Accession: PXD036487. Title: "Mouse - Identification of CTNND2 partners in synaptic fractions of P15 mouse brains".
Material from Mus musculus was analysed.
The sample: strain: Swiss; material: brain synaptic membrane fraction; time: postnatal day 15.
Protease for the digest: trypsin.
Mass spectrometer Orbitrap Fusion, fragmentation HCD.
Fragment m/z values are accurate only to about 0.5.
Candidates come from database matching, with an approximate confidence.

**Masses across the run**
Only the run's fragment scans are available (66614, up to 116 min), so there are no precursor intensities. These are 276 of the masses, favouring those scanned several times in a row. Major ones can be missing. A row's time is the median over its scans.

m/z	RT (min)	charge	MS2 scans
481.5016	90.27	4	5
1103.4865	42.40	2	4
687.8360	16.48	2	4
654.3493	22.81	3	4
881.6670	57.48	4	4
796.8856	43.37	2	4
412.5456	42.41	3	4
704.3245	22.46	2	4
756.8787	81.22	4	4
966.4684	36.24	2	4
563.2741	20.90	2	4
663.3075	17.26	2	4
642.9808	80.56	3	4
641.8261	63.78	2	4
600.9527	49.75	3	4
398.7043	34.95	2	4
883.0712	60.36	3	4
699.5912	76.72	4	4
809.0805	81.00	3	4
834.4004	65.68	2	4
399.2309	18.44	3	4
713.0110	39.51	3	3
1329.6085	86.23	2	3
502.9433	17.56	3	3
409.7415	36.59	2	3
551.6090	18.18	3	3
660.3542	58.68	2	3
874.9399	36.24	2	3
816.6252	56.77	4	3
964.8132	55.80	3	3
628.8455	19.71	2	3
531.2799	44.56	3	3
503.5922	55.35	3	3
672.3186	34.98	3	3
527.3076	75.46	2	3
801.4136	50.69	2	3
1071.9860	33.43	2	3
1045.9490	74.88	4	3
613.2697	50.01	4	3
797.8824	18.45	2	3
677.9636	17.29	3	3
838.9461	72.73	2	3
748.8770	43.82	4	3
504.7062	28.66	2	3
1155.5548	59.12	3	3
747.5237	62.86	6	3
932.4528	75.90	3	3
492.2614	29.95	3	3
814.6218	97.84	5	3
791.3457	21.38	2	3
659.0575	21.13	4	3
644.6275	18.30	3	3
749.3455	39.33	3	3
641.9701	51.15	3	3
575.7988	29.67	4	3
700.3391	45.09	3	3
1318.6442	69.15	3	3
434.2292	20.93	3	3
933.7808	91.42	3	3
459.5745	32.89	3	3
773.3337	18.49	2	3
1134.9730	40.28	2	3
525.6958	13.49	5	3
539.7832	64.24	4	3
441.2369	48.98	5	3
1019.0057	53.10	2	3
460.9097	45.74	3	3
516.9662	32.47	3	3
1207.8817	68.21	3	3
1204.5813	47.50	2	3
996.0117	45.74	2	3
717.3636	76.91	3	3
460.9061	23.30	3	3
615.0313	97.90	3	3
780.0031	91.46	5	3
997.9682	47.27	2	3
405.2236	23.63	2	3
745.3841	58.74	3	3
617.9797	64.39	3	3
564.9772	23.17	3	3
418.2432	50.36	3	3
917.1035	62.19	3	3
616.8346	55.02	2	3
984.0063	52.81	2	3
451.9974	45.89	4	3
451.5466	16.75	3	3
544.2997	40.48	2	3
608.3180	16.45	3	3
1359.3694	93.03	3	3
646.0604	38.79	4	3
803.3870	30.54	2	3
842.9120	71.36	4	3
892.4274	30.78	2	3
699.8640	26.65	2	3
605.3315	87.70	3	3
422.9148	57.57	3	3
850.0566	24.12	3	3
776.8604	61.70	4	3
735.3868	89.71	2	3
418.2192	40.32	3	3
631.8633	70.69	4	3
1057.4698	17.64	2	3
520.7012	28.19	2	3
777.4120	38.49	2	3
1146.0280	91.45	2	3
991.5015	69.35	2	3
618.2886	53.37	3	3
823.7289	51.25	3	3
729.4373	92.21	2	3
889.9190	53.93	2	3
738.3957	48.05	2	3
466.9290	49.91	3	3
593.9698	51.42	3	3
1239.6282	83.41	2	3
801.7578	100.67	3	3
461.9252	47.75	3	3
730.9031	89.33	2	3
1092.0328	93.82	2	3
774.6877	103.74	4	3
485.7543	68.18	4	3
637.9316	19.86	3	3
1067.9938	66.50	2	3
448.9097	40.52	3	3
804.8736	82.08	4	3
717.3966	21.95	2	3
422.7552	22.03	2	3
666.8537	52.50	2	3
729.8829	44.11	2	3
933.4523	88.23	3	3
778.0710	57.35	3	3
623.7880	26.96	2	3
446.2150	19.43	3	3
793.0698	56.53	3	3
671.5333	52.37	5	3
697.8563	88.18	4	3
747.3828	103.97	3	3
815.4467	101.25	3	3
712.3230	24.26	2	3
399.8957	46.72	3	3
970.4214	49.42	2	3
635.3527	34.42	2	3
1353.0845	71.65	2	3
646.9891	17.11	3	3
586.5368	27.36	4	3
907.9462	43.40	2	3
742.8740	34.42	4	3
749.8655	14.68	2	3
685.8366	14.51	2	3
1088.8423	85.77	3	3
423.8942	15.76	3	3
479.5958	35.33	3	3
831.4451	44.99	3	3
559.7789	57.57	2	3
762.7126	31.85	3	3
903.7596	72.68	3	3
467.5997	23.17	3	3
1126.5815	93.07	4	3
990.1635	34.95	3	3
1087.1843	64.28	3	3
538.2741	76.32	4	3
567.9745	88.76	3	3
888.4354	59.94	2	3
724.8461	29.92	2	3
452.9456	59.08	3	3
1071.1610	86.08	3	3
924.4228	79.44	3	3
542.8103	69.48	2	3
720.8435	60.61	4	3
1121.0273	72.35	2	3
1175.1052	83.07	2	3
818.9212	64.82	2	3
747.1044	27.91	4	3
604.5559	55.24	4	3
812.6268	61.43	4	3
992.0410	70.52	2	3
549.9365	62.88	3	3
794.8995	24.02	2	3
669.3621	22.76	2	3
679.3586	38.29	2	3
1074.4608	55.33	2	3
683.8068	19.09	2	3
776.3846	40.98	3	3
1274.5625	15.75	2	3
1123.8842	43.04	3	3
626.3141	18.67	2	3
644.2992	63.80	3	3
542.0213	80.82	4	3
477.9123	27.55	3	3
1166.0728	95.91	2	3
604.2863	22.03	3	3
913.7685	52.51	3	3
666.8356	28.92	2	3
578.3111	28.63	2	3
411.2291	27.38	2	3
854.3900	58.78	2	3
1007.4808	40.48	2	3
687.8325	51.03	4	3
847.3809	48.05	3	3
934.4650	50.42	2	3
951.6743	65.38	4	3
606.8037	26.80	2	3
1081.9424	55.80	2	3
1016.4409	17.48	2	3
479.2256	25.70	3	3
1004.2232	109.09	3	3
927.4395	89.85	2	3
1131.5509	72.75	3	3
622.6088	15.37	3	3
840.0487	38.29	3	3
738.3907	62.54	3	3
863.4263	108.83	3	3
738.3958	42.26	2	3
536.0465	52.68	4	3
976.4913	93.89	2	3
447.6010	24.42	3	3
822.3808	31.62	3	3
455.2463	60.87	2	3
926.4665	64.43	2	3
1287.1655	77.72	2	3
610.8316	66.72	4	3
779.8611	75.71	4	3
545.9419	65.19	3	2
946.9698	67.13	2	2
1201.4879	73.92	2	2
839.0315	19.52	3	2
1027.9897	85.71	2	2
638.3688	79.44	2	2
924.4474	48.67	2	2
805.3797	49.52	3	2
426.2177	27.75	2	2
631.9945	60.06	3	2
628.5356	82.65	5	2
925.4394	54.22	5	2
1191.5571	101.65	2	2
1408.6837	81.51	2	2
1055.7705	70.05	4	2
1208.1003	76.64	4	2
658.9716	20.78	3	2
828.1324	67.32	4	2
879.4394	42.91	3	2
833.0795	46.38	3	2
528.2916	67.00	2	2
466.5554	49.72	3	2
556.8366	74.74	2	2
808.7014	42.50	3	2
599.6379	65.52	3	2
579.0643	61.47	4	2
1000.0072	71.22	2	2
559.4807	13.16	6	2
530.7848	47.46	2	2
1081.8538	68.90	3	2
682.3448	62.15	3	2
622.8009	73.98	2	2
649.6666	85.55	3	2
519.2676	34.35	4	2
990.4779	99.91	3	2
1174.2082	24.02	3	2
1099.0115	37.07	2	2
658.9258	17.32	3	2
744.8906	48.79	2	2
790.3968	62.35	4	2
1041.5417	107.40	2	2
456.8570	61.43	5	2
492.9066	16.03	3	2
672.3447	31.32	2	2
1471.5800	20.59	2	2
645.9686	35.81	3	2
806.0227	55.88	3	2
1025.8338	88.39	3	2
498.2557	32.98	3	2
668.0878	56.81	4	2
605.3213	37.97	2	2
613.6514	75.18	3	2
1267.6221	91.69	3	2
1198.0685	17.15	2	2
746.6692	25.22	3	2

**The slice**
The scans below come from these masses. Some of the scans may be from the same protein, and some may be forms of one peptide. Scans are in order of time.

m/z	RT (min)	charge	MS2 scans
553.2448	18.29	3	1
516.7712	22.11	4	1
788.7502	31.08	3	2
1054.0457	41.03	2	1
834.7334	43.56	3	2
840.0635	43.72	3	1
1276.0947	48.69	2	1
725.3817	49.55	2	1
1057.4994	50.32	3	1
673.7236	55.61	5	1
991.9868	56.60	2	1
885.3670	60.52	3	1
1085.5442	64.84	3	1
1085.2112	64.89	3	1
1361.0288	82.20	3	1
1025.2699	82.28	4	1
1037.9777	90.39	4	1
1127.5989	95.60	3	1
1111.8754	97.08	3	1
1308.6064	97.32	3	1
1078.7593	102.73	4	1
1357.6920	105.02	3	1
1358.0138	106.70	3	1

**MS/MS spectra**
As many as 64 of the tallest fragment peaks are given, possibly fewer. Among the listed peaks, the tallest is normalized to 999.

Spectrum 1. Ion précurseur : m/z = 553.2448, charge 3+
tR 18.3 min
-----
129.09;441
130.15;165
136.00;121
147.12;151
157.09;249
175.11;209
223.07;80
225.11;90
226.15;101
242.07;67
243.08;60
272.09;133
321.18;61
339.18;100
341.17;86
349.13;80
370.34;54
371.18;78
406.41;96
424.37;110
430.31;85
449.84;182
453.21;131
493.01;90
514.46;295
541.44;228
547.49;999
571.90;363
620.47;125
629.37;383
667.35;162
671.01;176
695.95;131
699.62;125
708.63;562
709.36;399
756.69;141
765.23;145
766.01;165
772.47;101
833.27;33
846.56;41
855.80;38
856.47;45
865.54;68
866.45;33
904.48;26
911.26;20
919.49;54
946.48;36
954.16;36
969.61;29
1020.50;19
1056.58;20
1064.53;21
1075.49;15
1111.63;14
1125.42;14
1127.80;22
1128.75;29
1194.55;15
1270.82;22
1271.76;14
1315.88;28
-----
Top candidate: QNGTDDESYGYRPR
Estimated confidence: very strong, 99%
Protein: FRY like transcription coactivator (Fryl, F8VQ05)
Fragment assignments:
Imm-Y	136.00
y1-H2O+	157.09
y1+	175.11
b2-H2O+	225.11
b2-NH3+	226.15
y2+ or a3+	272.09
y6++	406.41
b8++	424.37
y7++	449.84
y8++	514.46
parent-H2O+++	547.49
y9++	571.90
y10-H2O++	620.47
y10++	629.37
y11-H2O++	671.01
y12++	708.63
y13++	765.23

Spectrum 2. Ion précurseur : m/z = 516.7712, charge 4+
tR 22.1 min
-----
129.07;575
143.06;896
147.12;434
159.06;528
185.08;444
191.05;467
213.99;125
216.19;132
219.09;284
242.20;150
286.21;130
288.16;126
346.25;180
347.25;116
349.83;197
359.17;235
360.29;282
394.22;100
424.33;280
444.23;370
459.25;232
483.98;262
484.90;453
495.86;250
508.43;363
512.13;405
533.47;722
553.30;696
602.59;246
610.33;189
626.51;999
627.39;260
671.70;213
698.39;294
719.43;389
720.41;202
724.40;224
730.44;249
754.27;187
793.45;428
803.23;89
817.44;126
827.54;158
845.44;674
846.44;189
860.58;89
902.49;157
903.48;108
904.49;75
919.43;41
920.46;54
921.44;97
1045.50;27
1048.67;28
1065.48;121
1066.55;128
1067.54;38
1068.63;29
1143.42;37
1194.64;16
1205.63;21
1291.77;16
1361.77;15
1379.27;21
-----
Top candidate: RGPLWNHEDVSSKNPSIK
Estimated confidence: very strong, 99%
Protein: FRY like transcription coactivator (Fryl, F8VQ05)
Fragment assignments:
a1+ or y1-H2O+	129.07
y1+	147.12
Imm-W	159.06
b2+	213.99
y2-H2O+	242.20
y10+++	359.17
b4+	424.33
y4+	444.23
b8++	495.86
b9++	553.30
y11++ or b16+++	602.59
b5+	610.33
b6+	724.40
b13++	754.27
y8+	860.58
b11+	1291.77

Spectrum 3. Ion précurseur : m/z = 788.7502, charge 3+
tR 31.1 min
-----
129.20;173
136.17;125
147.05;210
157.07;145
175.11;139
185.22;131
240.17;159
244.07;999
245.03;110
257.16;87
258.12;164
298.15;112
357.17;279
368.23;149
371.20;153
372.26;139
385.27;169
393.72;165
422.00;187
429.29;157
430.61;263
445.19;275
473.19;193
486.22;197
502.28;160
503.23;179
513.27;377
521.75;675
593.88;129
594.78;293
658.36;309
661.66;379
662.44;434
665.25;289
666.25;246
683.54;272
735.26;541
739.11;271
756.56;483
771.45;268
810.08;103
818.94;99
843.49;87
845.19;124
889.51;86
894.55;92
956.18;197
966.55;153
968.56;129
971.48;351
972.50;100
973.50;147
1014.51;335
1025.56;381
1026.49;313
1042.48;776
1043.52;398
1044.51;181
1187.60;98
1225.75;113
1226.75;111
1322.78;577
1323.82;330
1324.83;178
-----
Top candidate: TRNTGQQGQAPSLGQQQQVLPK
Estimated confidence: very strong, 99%
Protein: Mediator of RNA polymerase II transcription subunit 13 (Med13, Q5SWW4)
Fragment assignments:
y1+	147.05
b2-H2O+	240.17
y2+	244.07
b2+	258.12
y3+	357.17
b7++	393.72
a4+	445.19
b4+	473.19
b9++	486.22
a5+	502.28
b5-NH3+ or y9++	513.27
b10++	521.75
b6+	658.36
y12++ or b13-H2O++	661.66
b8+	843.49
y8+	968.56
b9+	971.48
b9+ isotope	972.50
a10+	1014.51
y9+	1025.56
y9+ isotope	1026.49
b10+	1042.48
b10+ isotope	1043.52
y11+	1225.75
y12+	1322.78
y12+ isotope	1323.82

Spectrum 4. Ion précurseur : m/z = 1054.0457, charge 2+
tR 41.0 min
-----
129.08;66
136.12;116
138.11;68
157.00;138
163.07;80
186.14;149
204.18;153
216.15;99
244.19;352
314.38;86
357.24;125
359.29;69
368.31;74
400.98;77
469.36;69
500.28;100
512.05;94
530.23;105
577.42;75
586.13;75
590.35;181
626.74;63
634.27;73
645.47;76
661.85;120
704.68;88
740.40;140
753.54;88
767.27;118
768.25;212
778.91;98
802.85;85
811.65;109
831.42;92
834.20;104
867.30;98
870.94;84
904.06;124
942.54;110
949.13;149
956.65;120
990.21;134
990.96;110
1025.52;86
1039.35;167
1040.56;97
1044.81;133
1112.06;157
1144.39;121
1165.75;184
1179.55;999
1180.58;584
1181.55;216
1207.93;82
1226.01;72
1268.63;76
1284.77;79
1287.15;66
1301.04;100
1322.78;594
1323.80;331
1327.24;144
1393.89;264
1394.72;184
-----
Against scan 3, the neutral mass is about 257.15 Da lighter. Shared peaks include scan 3's y2+, y3+, y9+ and y12+. Shifted by that mass: that scan's b4+ to 216.15 (b2+ here), b6+ to 400.98 (b4+ here), b8+ to 586.13 (b6+ here).
Top candidate: NTGQQGQAPSLGQQQQVLPK
Estimated confidence: strong, 90%
Protein: Mediator of RNA polymerase II transcription subunit 13 (Med13, Q5SWW4)
Fragment assignments:
y1-H2O+	129.08
b2+	216.15
y2+	244.19
y3+	357.24
b4+	400.98
b5-NH3+	512.05
b6+	586.13
y12++	661.85
b8-H2O+	767.27
b8-NH3+	768.25
y9+	1025.52
y12+	1322.78
y12+ isotope	1323.80
y13+	1393.89
y13+ isotope	1394.72

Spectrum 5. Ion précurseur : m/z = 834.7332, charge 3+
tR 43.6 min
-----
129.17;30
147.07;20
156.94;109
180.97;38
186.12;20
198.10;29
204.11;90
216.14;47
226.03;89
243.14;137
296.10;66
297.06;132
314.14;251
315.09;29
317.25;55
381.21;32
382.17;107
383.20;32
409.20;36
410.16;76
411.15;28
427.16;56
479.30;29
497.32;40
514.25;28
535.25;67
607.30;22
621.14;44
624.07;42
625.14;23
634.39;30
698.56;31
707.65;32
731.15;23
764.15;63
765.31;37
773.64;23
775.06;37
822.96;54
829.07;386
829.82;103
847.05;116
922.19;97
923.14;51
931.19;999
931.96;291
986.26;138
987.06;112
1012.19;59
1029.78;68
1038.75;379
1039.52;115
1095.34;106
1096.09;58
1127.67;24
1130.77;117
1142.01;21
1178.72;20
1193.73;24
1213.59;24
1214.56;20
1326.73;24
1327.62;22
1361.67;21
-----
Top candidate: QNAISQPASGSTFSHHSMVSMLGK
Estimated confidence: very strong, 99%
Protein: Ubiquitin-associated protein 2-like (Ubap2l, Q80X50)
Fragment assignments:
y1-H2O+	129.17
y1+	147.07
y2-H2O+	186.12
y2+	204.11
b2-NH3+	226.03
b2+	243.14
b3-H2O+	296.10
b3-NH3+	297.06
b3+	314.14
y3+	317.25
b4-H2O+	409.20
b4-NH3+	410.16
b4-NH3+ isotope	411.15
b4+	427.16
b5+	514.25
y5+	535.25
y11++	607.30
y6+	634.39
y14++	775.06
parent-H2O+++	829.07
y16++	847.05
y18-H2O++	922.19
y18++	931.19
y19-H2O++ or y19-NH3++	986.26
y20++	1038.75
y21++	1095.34
y22++	1130.77
y11+	1213.59
y11+ isotope	1214.56

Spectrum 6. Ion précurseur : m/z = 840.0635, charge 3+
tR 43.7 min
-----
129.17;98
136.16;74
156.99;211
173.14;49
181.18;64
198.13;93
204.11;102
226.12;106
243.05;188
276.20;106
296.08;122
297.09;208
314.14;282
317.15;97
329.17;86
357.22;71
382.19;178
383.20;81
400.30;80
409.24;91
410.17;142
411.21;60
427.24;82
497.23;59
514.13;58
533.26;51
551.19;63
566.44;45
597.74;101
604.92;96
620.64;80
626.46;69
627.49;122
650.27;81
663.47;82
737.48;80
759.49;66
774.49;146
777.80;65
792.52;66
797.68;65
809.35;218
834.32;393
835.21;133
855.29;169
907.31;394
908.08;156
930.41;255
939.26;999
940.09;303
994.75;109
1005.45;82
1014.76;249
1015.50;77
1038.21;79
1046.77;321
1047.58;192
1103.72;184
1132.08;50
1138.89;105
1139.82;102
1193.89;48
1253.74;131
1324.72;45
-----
Against scan 5, this peptide measures about 15.99 Da heavier. Recurring here: that scan's b2+, b3+, b4+, b5+, y2+ and y3+. Shifted by that mass, divided by the ion's charge: that scan's y5+ to 551.19, y6+ to 650.27, y16++ to 855.29, y18++ to 939.26, y20++ to 1046.77.
Top candidate: QNAISQPASGSTFSHHSMVSM[+15.9949]LGK
Estimated confidence: strong, 90%
Protein: Ubiquitin-associated protein 2-like (Ubap2l, Q80X50)
Fragment assignments:
y1-H2O+	129.17
y2+	204.11
b2-NH3+	226.12
b2+	243.05
y5++	276.20
b3-H2O+	296.08
b3-NH3+	297.09
b3+	314.14
y3+	317.15
b4-H2O+	409.24
b4-NH3+	410.17
b4+	427.24
b5-NH3+	497.23
b5+	514.13
y5-H2O+	533.26
y5+	551.19
y18+++	626.46
y6+	650.27
y22+++	759.49
b8-H2O+	792.52
y23+++	797.68
parent-H2O+++	834.32
y16++	855.29
y18++	939.26
y9+	1005.45
y20++	1046.77
y22++	1138.89

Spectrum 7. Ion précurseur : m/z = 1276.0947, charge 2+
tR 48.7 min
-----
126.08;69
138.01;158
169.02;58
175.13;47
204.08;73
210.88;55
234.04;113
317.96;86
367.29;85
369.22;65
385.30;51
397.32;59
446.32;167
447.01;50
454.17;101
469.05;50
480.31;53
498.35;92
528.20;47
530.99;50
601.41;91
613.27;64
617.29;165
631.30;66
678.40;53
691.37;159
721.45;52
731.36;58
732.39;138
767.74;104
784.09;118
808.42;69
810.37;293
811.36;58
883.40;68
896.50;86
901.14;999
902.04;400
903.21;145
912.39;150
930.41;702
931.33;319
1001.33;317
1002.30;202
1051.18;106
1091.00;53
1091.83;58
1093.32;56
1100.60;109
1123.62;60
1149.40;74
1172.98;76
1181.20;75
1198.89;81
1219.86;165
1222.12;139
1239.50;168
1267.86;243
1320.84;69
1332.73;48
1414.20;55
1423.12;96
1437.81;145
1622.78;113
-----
Top candidate: IPSVTSGTTSSSNTMVAPTDGNPDSK
Estimated confidence: very strong, 99%
Protein: FRY like transcription coactivator (Fryl, F8VQ05)
Fragment assignments:
y2+	234.04
a4+	369.22
b4+	397.32
y4+	446.32
b5-H2O+	480.31
b5+	498.35
y6+	617.29
y7+	732.39
y15++	767.74
y9-H2O+	912.39
y9+	930.41
y10+	1001.33
y10+ isotope	1002.30
y11+	1100.60
y25++ or b13+	1219.86
b14+	1320.84
y13+	1332.73

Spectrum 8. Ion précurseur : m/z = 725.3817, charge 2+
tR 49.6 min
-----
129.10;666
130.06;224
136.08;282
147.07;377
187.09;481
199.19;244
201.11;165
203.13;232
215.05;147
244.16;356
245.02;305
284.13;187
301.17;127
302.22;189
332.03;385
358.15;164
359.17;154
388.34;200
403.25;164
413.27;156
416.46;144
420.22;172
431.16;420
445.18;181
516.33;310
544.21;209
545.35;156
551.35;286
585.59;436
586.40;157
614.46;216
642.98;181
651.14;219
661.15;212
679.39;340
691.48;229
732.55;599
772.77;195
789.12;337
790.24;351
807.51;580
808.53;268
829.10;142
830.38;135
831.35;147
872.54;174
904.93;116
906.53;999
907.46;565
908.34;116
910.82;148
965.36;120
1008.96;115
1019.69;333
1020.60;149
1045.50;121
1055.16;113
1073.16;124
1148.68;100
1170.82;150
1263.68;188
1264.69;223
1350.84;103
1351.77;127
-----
Top candidate: VSDEIVQQYQIK
Estimated confidence: very strong, 99%
Protein: Mediator of RNA polymerase II transcription subunit 13 (Med13, Q5SWW4)
Fragment assignments:
y1-H2O+	129.10
Imm-Y	136.08
y1+	147.07
b2+	187.09
b3-H2O+	284.13
b3+	302.22
y3+	388.34
a4+	403.25
b4-H2O+	413.27
b4+	431.16
a5+	516.33
b5+	544.21
y4+	551.35
y5+	679.39
y6+	807.51
y6+ isotope	808.53
y7+	906.53
y7+ isotope	907.46
y8+	1019.69
y8+ isotope	1020.60
b9-NH3+	1045.50
y9+	1148.68
y10+	1263.68
y11+	1350.84

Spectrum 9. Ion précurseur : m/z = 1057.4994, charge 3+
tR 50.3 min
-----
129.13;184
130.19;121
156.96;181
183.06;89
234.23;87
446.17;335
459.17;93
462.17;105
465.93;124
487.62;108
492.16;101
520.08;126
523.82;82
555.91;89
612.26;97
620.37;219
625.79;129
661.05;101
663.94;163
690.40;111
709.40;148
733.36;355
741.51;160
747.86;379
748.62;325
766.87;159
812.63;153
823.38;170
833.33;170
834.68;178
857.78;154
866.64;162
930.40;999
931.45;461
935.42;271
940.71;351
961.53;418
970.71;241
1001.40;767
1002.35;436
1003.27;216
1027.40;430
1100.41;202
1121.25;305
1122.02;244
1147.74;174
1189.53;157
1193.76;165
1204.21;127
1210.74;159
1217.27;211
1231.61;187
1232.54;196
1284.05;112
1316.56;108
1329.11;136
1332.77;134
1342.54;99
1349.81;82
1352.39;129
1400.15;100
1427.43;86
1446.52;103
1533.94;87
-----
Against scan 7, the neutral mass is about 619.30 Da heavier. Recurring here: that scan's y2+, y4+, y9+, y10+ and y11+.
Top candidate: ITSSCKIPSVTSGTTSSSNTMVAPTDGNPDSK
Estimated confidence: very strong, 99%
Protein: FRY like transcription coactivator (Fryl, F8VQ05)
Fragment assignments:
y1-H2O+	129.13
y2+	234.23
y4+	446.17
b9++	459.17
y9++	465.93
b5+	492.16
b6+	620.37
b7+	733.36
b16-H2O++	766.87
y8+	833.33
y9+	930.40
y9+ isotope	931.45
b20-H2O++	961.53
b20++	970.71
y10+	1001.40
y10+ isotope	1002.35
y21++	1027.40
y11+	1100.41
b23++	1121.25
y12+	1231.61
y14+	1446.52

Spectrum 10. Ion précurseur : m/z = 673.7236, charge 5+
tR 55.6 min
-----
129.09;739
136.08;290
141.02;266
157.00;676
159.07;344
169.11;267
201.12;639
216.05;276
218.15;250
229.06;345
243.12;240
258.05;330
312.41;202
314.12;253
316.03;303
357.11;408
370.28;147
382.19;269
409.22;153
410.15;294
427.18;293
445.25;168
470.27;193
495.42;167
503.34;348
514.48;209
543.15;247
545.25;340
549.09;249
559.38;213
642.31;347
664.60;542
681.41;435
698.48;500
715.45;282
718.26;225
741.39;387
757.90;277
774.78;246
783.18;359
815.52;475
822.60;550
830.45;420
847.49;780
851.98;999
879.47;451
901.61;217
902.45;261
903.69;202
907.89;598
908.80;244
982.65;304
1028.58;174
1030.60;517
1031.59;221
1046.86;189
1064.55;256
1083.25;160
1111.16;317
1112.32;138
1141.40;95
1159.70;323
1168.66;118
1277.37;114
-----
Top candidate: QNAISQPASGSTFSHHSMVSMLGKGFGDVGEAK picked at isotope +2
Estimated confidence: strong, 90%
Protein: Ubiquitin-associated protein 2-like (Ubap2l, Q80X50)
Fragment assignments:
y1-H2O+	129.09
y2+	218.15
b2+	243.12
b3+	314.12
b4-H2O+	409.22
b4+	427.18
y5+	503.34
b5+	514.48
b6+	642.31
y14++	698.48
y21+++	741.39
y22+++	774.78
y8+	822.60
y25+++	851.98
y9+	879.47
y27+++	907.89
y11+	1064.55
y21++	1111.16
y25++	1277.37

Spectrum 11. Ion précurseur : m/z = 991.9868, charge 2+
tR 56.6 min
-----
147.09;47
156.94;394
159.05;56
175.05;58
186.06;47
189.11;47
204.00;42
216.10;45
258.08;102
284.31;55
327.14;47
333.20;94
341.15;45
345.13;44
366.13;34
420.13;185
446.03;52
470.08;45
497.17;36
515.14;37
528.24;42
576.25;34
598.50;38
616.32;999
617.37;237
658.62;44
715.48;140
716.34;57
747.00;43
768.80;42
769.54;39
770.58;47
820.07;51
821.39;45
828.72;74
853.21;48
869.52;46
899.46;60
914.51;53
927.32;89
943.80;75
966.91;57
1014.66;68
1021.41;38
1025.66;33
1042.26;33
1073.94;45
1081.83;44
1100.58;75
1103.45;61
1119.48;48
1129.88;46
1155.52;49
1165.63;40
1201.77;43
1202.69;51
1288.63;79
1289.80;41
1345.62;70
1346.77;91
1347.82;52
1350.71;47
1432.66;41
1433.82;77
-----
Top candidate: STSSTSSGSTSNALVPVSWK
Estimated confidence: very strong, 99%
Protein: FRY like transcription coactivator (Fryl, F8VQ05)
Fragment assignments:
y1+	147.09
Imm-W	159.05
b2+	189.11
b3-H2O+	258.08
y2+	333.20
b4-H2O+	345.13
y3+	420.13
y5+	616.32
y5+ isotope	617.37
y6+	715.48
y6+ isotope	716.34
y8+	899.46
y10+	1100.58
b13+	1155.52
y11+	1201.77
y12+	1288.63
y12+ isotope	1289.80
y13+	1345.62
y14+	1432.66

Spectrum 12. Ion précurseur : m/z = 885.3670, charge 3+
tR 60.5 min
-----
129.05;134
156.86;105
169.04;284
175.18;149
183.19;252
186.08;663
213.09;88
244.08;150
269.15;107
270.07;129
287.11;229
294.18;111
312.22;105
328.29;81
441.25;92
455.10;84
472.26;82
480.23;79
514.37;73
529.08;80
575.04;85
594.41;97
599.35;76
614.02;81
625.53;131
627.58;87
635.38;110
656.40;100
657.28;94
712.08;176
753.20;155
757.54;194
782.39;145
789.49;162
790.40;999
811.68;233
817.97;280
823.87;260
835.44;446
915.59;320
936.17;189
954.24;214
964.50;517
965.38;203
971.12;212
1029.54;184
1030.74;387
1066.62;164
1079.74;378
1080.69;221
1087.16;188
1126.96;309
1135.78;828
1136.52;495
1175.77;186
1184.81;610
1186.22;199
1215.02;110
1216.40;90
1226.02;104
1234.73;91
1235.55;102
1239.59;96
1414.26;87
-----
Top candidate: GQTPLTEGSEDLDGHS[+79.9663]DPEESFAR
Estimated confidence: strong, 85%
Protein: Reticulophagy regulator 3 (Retreg3, Q9CQV4)
Fragment assignments:
b2-NH3+	169.04
y1+	175.18
b2+	186.08
b3-H2O+	269.15
b3-NH3+	270.07
b3+	287.11
y11++	656.40
y21+++	790.40
y22+++	823.87
y7+	835.44
y17-H3PO4++	915.59
y16++	936.17
y17++	964.50
y19-H3PO4++	1030.74
y19++	1079.74
y20-H3PO4++	1087.16
y20-H2O++	1126.96
y20++ or y21-H3PO4++	1135.78
y21++	1184.81
y22-H3PO4++	1186.22
y22-H2O++	1226.02

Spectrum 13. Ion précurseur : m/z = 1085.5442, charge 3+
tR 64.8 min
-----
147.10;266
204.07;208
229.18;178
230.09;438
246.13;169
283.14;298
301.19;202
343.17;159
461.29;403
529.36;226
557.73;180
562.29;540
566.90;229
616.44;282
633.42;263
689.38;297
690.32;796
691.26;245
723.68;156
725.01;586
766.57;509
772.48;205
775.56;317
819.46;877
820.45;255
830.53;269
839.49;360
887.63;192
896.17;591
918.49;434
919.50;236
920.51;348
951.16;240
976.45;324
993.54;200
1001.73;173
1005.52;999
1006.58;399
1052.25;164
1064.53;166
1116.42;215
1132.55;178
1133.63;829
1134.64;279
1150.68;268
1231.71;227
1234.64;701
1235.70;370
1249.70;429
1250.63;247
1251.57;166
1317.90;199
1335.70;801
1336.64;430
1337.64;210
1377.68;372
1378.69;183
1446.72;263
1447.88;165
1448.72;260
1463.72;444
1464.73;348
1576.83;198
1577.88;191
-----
Top candidate: DLTQAKN[+0.9840]GFSSVQATQLQTTQSVEGATGSAVK picked at isotope +1
Estimated confidence: strong, 90%
Protein: Ubiquitin-associated protein 2-like (Ubap2l, Q80X50)
Fragment assignments:
y1+	147.10
b2+ or y2-NH3+	229.18
y2+	246.13
y5+	461.29
b5+	529.36
y6+	562.29
y7-NH3+ or b12-H2O++	616.44
y7+	633.42
b13++	689.38
y8+	690.32
y8+ isotope	691.26
b14++	725.01
b7+	772.48
b15++	775.56
y9+	819.46
y9+ isotope	820.45
b16-H2O++	830.53
b16++	839.49
b17++	896.17
y10+	918.49
y10+ isotope	919.50
b18-H2O++	951.16
b9+	976.45
b19-H2O++	1001.73
y11+	1005.52
y11+ isotope	1006.58
b11-H2O+	1132.55
y12+	1133.63
y12+ isotope	1134.64
b11+	1150.68
y13+	1234.64
y13+ isotope	1235.70
b12+	1249.70
b12+ isotope	1250.63
y14+	1335.70
y14+ isotope	1336.64
b13+	1377.68
b13+ isotope	1378.69
y15-NH3+	1446.72
y15-NH3+ isotope	1447.88
b14+	1448.72
y15+	1463.72
y15+ isotope	1464.73
y16+	1576.83
y16+ isotope	1577.88

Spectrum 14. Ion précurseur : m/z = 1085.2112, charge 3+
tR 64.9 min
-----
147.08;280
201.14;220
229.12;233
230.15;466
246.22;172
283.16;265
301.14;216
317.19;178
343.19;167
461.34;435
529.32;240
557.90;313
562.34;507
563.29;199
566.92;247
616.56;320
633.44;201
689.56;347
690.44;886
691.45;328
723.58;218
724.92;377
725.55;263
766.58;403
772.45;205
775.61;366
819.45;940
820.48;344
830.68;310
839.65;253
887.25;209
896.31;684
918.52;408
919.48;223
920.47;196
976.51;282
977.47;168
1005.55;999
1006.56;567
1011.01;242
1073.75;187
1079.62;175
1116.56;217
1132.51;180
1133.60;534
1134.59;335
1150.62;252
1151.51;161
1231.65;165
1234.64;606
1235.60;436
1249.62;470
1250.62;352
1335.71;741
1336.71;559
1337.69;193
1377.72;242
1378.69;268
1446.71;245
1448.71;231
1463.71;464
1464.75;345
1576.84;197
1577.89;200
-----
Top candidate: DLTQAKN[+0.9840]GFSSVQATQLQTTQSVEGATGSAVK
Estimated confidence: strong, 95%
Protein: Ubiquitin-associated protein 2-like (Ubap2l, Q80X50)
Fragment assignments:
y1+	147.08
a2+	201.14
b2+	229.12
y2+	246.22
y3+	317.19
y5+	461.34
b5+	529.32
y6+	562.34
y6+ isotope	563.29
y7+	633.44
b13++	689.56
y8+	690.44
y8+ isotope	691.45
b14++	724.92
b7+	772.45
b15++	775.61
y9+	819.45
y9+ isotope	820.48
b16-H2O++	830.68
b16++	839.65
b17-H2O++	887.25
b17++	896.31
y10+	918.52
y10+ isotope	919.48
b9+	976.51
b9+ isotope	977.47
y11+	1005.55
y11+ isotope	1006.56
parent-H2O+++	1079.62
b11-H2O+	1132.51
y12+	1133.60
y12+ isotope	1134.59
b11+	1150.62
b11+ isotope	1151.51
b12-H2O+	1231.65
y13+	1234.64
y13+ isotope	1235.60
b12+	1249.62
b12+ isotope	1250.62
y14+	1335.71
y14+ isotope	1336.71
b13+	1377.72
y15-NH3+	1446.71
b14+	1448.71
y15+	1463.71
y15+ isotope	1464.75
y16+	1576.84
y16+ isotope	1577.89

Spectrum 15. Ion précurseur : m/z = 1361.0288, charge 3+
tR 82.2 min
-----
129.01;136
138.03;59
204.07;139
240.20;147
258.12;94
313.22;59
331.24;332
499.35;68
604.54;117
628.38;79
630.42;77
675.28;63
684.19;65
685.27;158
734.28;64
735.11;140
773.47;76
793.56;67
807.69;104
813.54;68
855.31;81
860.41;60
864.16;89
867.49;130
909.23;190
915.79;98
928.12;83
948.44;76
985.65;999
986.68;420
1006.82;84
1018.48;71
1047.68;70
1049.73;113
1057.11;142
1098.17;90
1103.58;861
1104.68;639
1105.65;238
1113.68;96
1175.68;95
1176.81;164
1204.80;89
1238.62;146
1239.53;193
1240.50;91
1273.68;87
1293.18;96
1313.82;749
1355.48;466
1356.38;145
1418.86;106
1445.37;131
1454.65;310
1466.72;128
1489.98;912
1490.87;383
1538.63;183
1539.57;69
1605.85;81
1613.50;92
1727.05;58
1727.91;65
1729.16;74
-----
Top candidate: RQAFTPSSTMMEVFLQEKPPAVATSTAAPPPPSSPLPSK
Estimated confidence: very strong, 99%
Protein: Ubiquitin-associated protein 2-like (Ubap2l, Q80X50)
Fragment assignments:
y1-H2O+ or a1+	129.01
y3-H2O+	313.22
y3+	331.24
b5+	604.54
y6+	628.38
b13++	734.28
b14++	807.69
b15++	864.16
b16++ or y20-H2O++	928.12
y21++	985.65
y22++	1049.73
y11+	1103.58
y11+ isotope	1104.68
b11+ or b22++	1238.62
parent-H2O+++	1355.48
b26++	1418.86
b27-H2O++	1445.37
b27++	1454.65
b13+	1466.72
b28++	1489.98
b29++	1538.63
y17+	1605.85
b15+	1727.05
b15+ isotope	1727.91

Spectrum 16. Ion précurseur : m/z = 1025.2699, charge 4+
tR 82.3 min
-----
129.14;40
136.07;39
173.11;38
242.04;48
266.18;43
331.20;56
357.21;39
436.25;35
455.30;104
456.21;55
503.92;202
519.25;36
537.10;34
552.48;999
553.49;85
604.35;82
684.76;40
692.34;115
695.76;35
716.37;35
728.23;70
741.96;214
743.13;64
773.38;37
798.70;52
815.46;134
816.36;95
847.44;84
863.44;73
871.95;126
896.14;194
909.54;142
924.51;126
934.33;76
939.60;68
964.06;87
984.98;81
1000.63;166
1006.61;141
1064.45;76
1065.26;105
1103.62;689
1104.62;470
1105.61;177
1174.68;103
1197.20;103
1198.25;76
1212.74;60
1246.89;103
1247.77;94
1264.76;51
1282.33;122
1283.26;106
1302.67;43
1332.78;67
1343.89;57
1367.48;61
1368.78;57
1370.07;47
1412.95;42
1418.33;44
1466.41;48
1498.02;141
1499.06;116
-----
Top candidate: RQAFTPSSTM[+15.9949]MEVFLQEKPPAVATSTAAPPPPSSPLPSK picked at isotope +1
Estimated confidence: moderate, 75%
Close rivals: RQAFTPSSTM[+15.9949]MEVFLQ[+0.9840]EKPPAVATSTAAPPPPSSPLPSK [very weak, 5%]
Protein: Ubiquitin-associated protein 2-like (Ubap2l, Q80X50), if the peptide is right
Fragment assignments (best match):
y3+	331.20
y9++	455.30
y10++	503.92
y11++	552.48
b5+	604.35
b12++	692.34
b13++	741.96
b14++	815.46
a8+	847.44
b15++	871.95
y9+	909.54
b17++	1000.63
y10+	1006.61
b18++	1064.45
y11+	1103.62
y11+ isotope	1104.62
y12+	1174.68
b21++	1197.20
b22++	1246.89
b23++	1282.33
b24++	1332.78
b28++	1498.02

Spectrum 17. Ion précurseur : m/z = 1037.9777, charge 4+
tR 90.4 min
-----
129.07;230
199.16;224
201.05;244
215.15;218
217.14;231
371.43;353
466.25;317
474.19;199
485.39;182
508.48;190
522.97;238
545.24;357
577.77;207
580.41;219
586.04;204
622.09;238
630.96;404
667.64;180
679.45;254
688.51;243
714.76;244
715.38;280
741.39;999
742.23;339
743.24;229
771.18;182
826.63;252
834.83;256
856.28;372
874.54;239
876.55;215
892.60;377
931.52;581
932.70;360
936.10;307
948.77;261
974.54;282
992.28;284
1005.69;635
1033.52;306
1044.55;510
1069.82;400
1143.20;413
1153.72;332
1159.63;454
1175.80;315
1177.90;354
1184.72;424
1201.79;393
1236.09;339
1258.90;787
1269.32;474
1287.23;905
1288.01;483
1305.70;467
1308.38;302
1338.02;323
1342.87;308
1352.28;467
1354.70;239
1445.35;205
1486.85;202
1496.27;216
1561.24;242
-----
Top candidate: GFLRAPSSDLDTDAEGDDFELLDQSELNQLDPASSRSH picked at isotope +1
Estimated confidence: strong, 95%
Protein: Reticulophagy regulator 3 (Retreg3, Q9CQV4)
Fragment assignments:
y7++	371.43
b9++	466.25
b4+	474.19
y9++	485.39
b10++	522.97
b5+	545.24
b11++	580.41
b12++	630.96
b13-H2O++	679.45
b13++	688.51
y7+	741.39
y7+ isotope	742.23
y14++	771.18
y15++	834.83
y8+	856.28
b17++	874.54
y16++	892.60
b9+	931.52
b9+ isotope	932.70
b19++ or y18++	1005.69
parent-H2O++++	1033.52
b10+	1044.55
b20++ or y19++	1069.82
b11+	1159.63
y22++	1258.90
y23++	1287.23

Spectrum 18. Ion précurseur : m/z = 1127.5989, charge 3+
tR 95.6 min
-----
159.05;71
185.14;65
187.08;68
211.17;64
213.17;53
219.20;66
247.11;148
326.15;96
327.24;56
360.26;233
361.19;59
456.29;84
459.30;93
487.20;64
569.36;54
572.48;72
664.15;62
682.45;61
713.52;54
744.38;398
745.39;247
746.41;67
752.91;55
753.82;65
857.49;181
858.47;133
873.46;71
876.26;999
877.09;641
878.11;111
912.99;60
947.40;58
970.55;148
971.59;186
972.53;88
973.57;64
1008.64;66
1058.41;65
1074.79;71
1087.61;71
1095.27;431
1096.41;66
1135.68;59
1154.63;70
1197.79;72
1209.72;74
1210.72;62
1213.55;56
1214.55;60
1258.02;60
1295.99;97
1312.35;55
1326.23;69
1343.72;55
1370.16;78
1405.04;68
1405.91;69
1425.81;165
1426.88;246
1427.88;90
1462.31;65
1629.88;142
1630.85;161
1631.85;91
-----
Top candidate: VFLVIADSLQ[+0.9840]QKDGDPPMPTTGVILPSGNTLR
Estimated confidence: weak, 60%
Close rivals: VFLVIADSLQQ[+0.9840]KDGDPPMPTTGVILPSGNTLR [very weak, 15%]; VFLVIADSLQQKDGDPPMPTTGVILPSGNTLR picked at isotope +1 [very weak, 10%]
Protein: FRY like transcription coactivator (Fryl, F8VQ05)
Fragment assignments (best match):
a2+	219.20
b2+	247.11
b3+	360.26
b3+ isotope	361.19
b4+	459.30
b5+	572.48
y14++	713.52
y7+	744.38
y7+ isotope	745.39
y8+	857.49
y17++	876.26
b17++	912.99
y9+	970.55
b10+	1087.61
y12-H2O+	1209.72
y25++	1312.35
b12+	1343.72
y26++	1370.16
y14+	1425.81
b15+	1630.85
b15+ isotope	1631.85

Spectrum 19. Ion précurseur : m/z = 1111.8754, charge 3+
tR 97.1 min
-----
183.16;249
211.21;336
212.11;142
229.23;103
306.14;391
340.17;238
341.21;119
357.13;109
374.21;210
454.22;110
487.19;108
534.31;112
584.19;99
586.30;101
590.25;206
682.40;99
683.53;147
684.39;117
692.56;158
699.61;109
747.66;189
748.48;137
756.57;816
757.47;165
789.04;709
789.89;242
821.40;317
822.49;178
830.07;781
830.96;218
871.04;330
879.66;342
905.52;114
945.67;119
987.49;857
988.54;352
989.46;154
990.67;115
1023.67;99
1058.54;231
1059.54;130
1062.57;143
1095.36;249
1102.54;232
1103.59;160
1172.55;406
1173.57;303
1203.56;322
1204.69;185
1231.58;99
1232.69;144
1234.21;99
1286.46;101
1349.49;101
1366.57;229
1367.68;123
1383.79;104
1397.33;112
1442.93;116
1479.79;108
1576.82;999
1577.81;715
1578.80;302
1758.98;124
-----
Top candidate: SSSGMPIRIENPNQFVPLYTDPQEVLDMR
Estimated confidence: very strong, 99%
Protein: Beta-adducin (Add2, Q9QYB8)
Fragment assignments:
y3++	211.21
y2+	306.14
y4+	534.31
b13++	692.56
b14++	756.57
y13++	789.04
b15++	830.07
b16++	879.66
y8+	987.49
y8+ isotope	988.54
b10+	1058.54
b10+ isotope	1059.54
y9+	1102.54
y9+ isotope	1103.59
b11+	1172.55
b11+ isotope	1173.57
y10+	1203.56
y10+ isotope	1204.69
b23++	1286.46
y11+	1366.57
y11+ isotope	1367.68
b13+	1383.79
y24++	1442.93
y12+	1479.79
y13+	1576.82
y13+ isotope	1577.81

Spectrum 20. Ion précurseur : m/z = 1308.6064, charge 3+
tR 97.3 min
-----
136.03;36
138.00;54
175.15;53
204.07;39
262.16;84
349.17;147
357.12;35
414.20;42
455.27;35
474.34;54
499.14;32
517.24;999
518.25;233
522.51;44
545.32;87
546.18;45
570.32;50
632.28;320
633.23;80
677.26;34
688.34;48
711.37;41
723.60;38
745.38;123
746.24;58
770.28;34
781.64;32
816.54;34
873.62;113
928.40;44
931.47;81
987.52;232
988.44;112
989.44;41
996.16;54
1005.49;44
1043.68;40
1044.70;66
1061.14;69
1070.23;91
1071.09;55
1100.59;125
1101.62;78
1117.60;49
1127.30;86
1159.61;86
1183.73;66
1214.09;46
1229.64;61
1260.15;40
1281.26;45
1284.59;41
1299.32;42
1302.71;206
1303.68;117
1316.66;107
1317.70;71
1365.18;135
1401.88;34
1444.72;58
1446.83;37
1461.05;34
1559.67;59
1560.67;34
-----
Top candidate: GFLRAPSSDLDTDAEGDDFELLDQSELNQLDPASSR
Estimated confidence: very strong, 99%
Protein: Reticulophagy regulator 3 (Retreg3, Q9CQV4)
Fragment assignments:
y1+	175.15
y2+	262.16
y3+	349.17
b4+	474.34
y5+	517.24
y5+ isotope	518.25
b5+	545.32
y6+	632.28
y6+ isotope	633.23
b13++	688.34
b7-H2O+	711.37
y7+	745.38
y7+ isotope	746.24
b8+	816.54
y8+	873.62
b9+	931.47
y9+	987.52
y9+ isotope	988.44
b19++	1005.49
b10+	1044.70
b20-H2O++	1061.14
b20++	1070.23
y10+	1100.59
y10+ isotope	1101.62
b21-H2O++	1117.60
b11+	1159.61
y11+	1229.64
parent-H2O+++	1302.71
y12+	1316.66
y12+ isotope	1317.70
y13+	1444.72
b14+	1446.83
y14+	1559.67
y14+ isotope	1560.67

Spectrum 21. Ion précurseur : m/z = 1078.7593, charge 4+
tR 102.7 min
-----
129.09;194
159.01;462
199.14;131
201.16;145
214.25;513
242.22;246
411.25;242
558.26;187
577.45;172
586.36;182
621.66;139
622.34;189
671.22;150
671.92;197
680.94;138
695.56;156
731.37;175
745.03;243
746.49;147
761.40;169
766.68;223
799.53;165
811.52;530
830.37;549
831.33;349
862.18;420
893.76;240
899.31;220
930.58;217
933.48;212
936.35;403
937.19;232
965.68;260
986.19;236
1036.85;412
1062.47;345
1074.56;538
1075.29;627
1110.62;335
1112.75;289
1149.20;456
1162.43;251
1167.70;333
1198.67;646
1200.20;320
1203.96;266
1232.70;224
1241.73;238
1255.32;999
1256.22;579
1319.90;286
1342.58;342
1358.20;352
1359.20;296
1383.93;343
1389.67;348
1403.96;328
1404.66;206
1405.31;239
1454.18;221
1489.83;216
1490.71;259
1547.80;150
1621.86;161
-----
Top candidate: QIADFMASTSHAVFPASSMNFSMMTPINDLHTADSLNLAK
Estimated confidence: strong, 90%
Protein: Beta-adducin (Add2, Q9QYB8)
Fragment assignments:
y1-H2O+	129.09
y2-NH3+	201.16
a2+	214.25
b2+	242.22
b4-NH3+	411.25
y5+	558.26
y15++	811.52
y16++	862.18
y26+++	936.35
b9+	965.68
y19++	1036.85
parent-H2O++++	1074.56
y22++	1232.70
y24++	1319.90
b13-NH3+	1342.58
b39+++ or y39-H2O+++	1389.67
y26++	1403.96
y15+	1621.86

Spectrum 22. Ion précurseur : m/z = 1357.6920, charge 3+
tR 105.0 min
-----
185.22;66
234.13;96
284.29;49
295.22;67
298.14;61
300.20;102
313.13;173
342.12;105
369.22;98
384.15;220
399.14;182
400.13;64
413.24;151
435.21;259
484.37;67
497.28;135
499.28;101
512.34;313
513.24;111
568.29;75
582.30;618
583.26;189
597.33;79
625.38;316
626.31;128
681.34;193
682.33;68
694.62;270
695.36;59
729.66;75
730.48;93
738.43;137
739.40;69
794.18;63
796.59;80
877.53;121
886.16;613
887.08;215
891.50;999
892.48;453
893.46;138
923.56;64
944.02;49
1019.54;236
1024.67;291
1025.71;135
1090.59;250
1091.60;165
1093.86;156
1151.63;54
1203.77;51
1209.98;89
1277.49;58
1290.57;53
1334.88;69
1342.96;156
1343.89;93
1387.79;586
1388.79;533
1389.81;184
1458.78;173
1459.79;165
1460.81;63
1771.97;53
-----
Top candidate: IDLAVLLGKTPSSMENDSSNLDPSQAPSLAQPLVFSNSK
Estimated confidence: very strong, 99%
Protein: Ubiquitin-associated protein 2-like (Ubap2l, Q80X50)
Fragment assignments:
y2+	234.13
b3+	342.12
b4+	413.24
y4+	435.21
a5+	484.37
b5+	512.34
b5+ isotope	513.24
y5+	582.30
y5+ isotope	583.26
a6+	597.33
b6+	625.38
b6+ isotope	626.31
y6+	681.34
y6+ isotope	682.33
y13++	694.62
b7+	738.43
b7+ isotope	739.40
y15++	794.18
y17++	886.16
y8+	891.50
y8+ isotope	892.48
b9+	923.56
y9+	1019.54
b10+	1024.67
b10+ isotope	1025.71
y10+	1090.59
y10+ isotope	1091.60
b21++	1093.86
y11+	1203.77
y12+	1290.57
b26++	1342.96
y13+	1387.79
y14+	1458.78
y14+ isotope	1459.79

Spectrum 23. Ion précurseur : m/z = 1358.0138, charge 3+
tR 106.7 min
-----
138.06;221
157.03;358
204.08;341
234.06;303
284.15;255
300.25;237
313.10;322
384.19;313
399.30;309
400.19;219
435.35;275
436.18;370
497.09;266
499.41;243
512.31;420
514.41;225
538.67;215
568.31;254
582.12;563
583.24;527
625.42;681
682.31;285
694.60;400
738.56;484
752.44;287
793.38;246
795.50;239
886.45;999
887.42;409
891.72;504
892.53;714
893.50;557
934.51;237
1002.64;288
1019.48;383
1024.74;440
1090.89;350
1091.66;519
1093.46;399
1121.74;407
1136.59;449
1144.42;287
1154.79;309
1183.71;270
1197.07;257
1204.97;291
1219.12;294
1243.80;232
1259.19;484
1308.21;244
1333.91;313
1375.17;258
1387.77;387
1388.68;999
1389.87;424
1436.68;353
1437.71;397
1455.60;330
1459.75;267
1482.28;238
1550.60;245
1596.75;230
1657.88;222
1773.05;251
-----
Compared with scan 22, the neutral mass is about 0.97 Da heavier. Recurring here: scan 22's b5+, b6+, b7+, b10+ and y2+.
Top candidate: IDLAVLLGKTPSSMENDSSNLDPSQAPSLAQPLVFSN[+0.9840]SK
Estimated confidence: strong, 90%
Protein: Ubiquitin-associated protein 2-like (Ubap2l, Q80X50)
Fragment assignments:
y2+	234.06
y4+	436.18
b5+	512.31
b6+	625.42
y6+	682.31
b7+	738.56
y7+ or b8+	795.50
y8+	892.53
y9-H2O+	1002.64
b10+	1024.74
y10+	1091.66
b21++ or y31+++	1093.46
b11+	1121.74
y11+	1204.97
y24++	1259.19
b26-H2O++	1333.91
y13+	1388.68
y13+ isotope	1389.87
y14+	1459.75
b29-H2O++	1482.28
y16-NH3+	1657.88

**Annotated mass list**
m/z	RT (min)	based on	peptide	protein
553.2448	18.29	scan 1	QNGTDDESYGYRPR	Fryl
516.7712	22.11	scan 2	RGPLWNHEDVSSKNPSIK	Fryl
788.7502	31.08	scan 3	TRNTGQQGQAPSLGQQQQVLPK	Med13
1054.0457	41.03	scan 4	NTGQQGQAPSLGQQQQVLPK	Med13
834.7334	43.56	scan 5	QNAISQPASGSTFSHHSMVSMLGK	Ubap2l
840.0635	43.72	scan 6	QNAISQPASGSTFSHHSMVSM[+15.9949]LGK	Ubap2l
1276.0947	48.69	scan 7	IPSVTSGTTSSSNTMVAPTDGNPDSK	Fryl
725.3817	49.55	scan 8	VSDEIVQQYQIK	Med13
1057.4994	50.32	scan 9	ITSSCKIPSVTSGTTSSSNTMVAPTDGNPDSK	Fryl
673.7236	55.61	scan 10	QNAISQPASGSTFSHHSMVSMLGKGFGDVGEAK picked at isotope +2	Ubap2l
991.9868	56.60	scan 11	STSSTSSGSTSNALVPVSWK	Fryl
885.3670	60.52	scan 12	GQTPLTEGSEDLDGHS[+79.9663]DPEESFAR	Retreg3
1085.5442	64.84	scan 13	DLTQAKN[+0.9840]GFSSVQATQLQTTQSVEGATGSAVK picked at isotope +1	Ubap2l
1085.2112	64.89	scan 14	DLTQAKN[+0.9840]GFSSVQATQLQTTQSVEGATGSAVK	Ubap2l
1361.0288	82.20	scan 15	RQAFTPSSTMMEVFLQEKPPAVATSTAAPPPPSSPLPSK	Ubap2l
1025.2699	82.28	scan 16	RQAFTPSSTM[+15.9949]MEVFLQEKPPAVATSTAAPPPPSSPLPSK picked at isotope +1 (uncertain)	Ubap2l, if the peptide is right
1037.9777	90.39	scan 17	GFLRAPSSDLDTDAEGDDFELLDQSELNQLDPASSRSH picked at isotope +1	Retreg3
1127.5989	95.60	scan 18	VFLVIADSLQ[+0.9840]QKDGDPPMPTTGVILPSGNTLR (modification uncertain)	Fryl
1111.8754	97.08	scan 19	SSSGMPIRIENPNQFVPLYTDPQEVLDMR	Add2
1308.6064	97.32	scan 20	GFLRAPSSDLDTDAEGDDFELLDQSELNQLDPASSR	Retreg3
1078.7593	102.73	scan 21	QIADFMASTSHAVFPASSMNFSMMTPINDLHTADSLNLAK	Add2
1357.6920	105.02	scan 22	IDLAVLLGKTPSSMENDSSNLDPSQAPSLAQPLVFSNSK	Ubap2l
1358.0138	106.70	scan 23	IDLAVLLGKTPSSMENDSSNLDPSQAPSLAQPLVFSN[+0.9840]SK	Ubap2l

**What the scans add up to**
- Scans 1, 2, 7, 9, 11 and 18: 6 peptides of FRY like transcription coactivator (Fryl, F8VQ05). These scans cover residues 85-98, 453-484, 1468-1499, 1763-1780 and 2331-2350 of its 3007 residues.
- Scans 3, 4 and 8: 3 peptides of Mediator of RNA polymerase II transcription subunit 13 (Med13, Q5SWW4). These scans cover residues 434-455 and 667-678 of its 2171 residues.
- Scans 5, 6, 10, 13, 14, 15, 22 and 23: 5 peptides of Ubiquitin-associated protein 2-like (Ubap2l, Q80X50). These scans cover residues 302-373, 441-479 and 633-664 of its 1107 residues. Scan 16 may belong here too.
- Scans 12, 17 and 20: 3 peptides of Reticulophagy regulator 3 (Retreg3, Q9CQV4). These scans cover residues 305-328 and 429-466 of its 466 residues.
- Scans 19 and 21: 2 peptides of Beta-adducin (Add2, Q9QYB8). These scans cover residues 89-128 and 471-499 of its 725 residues.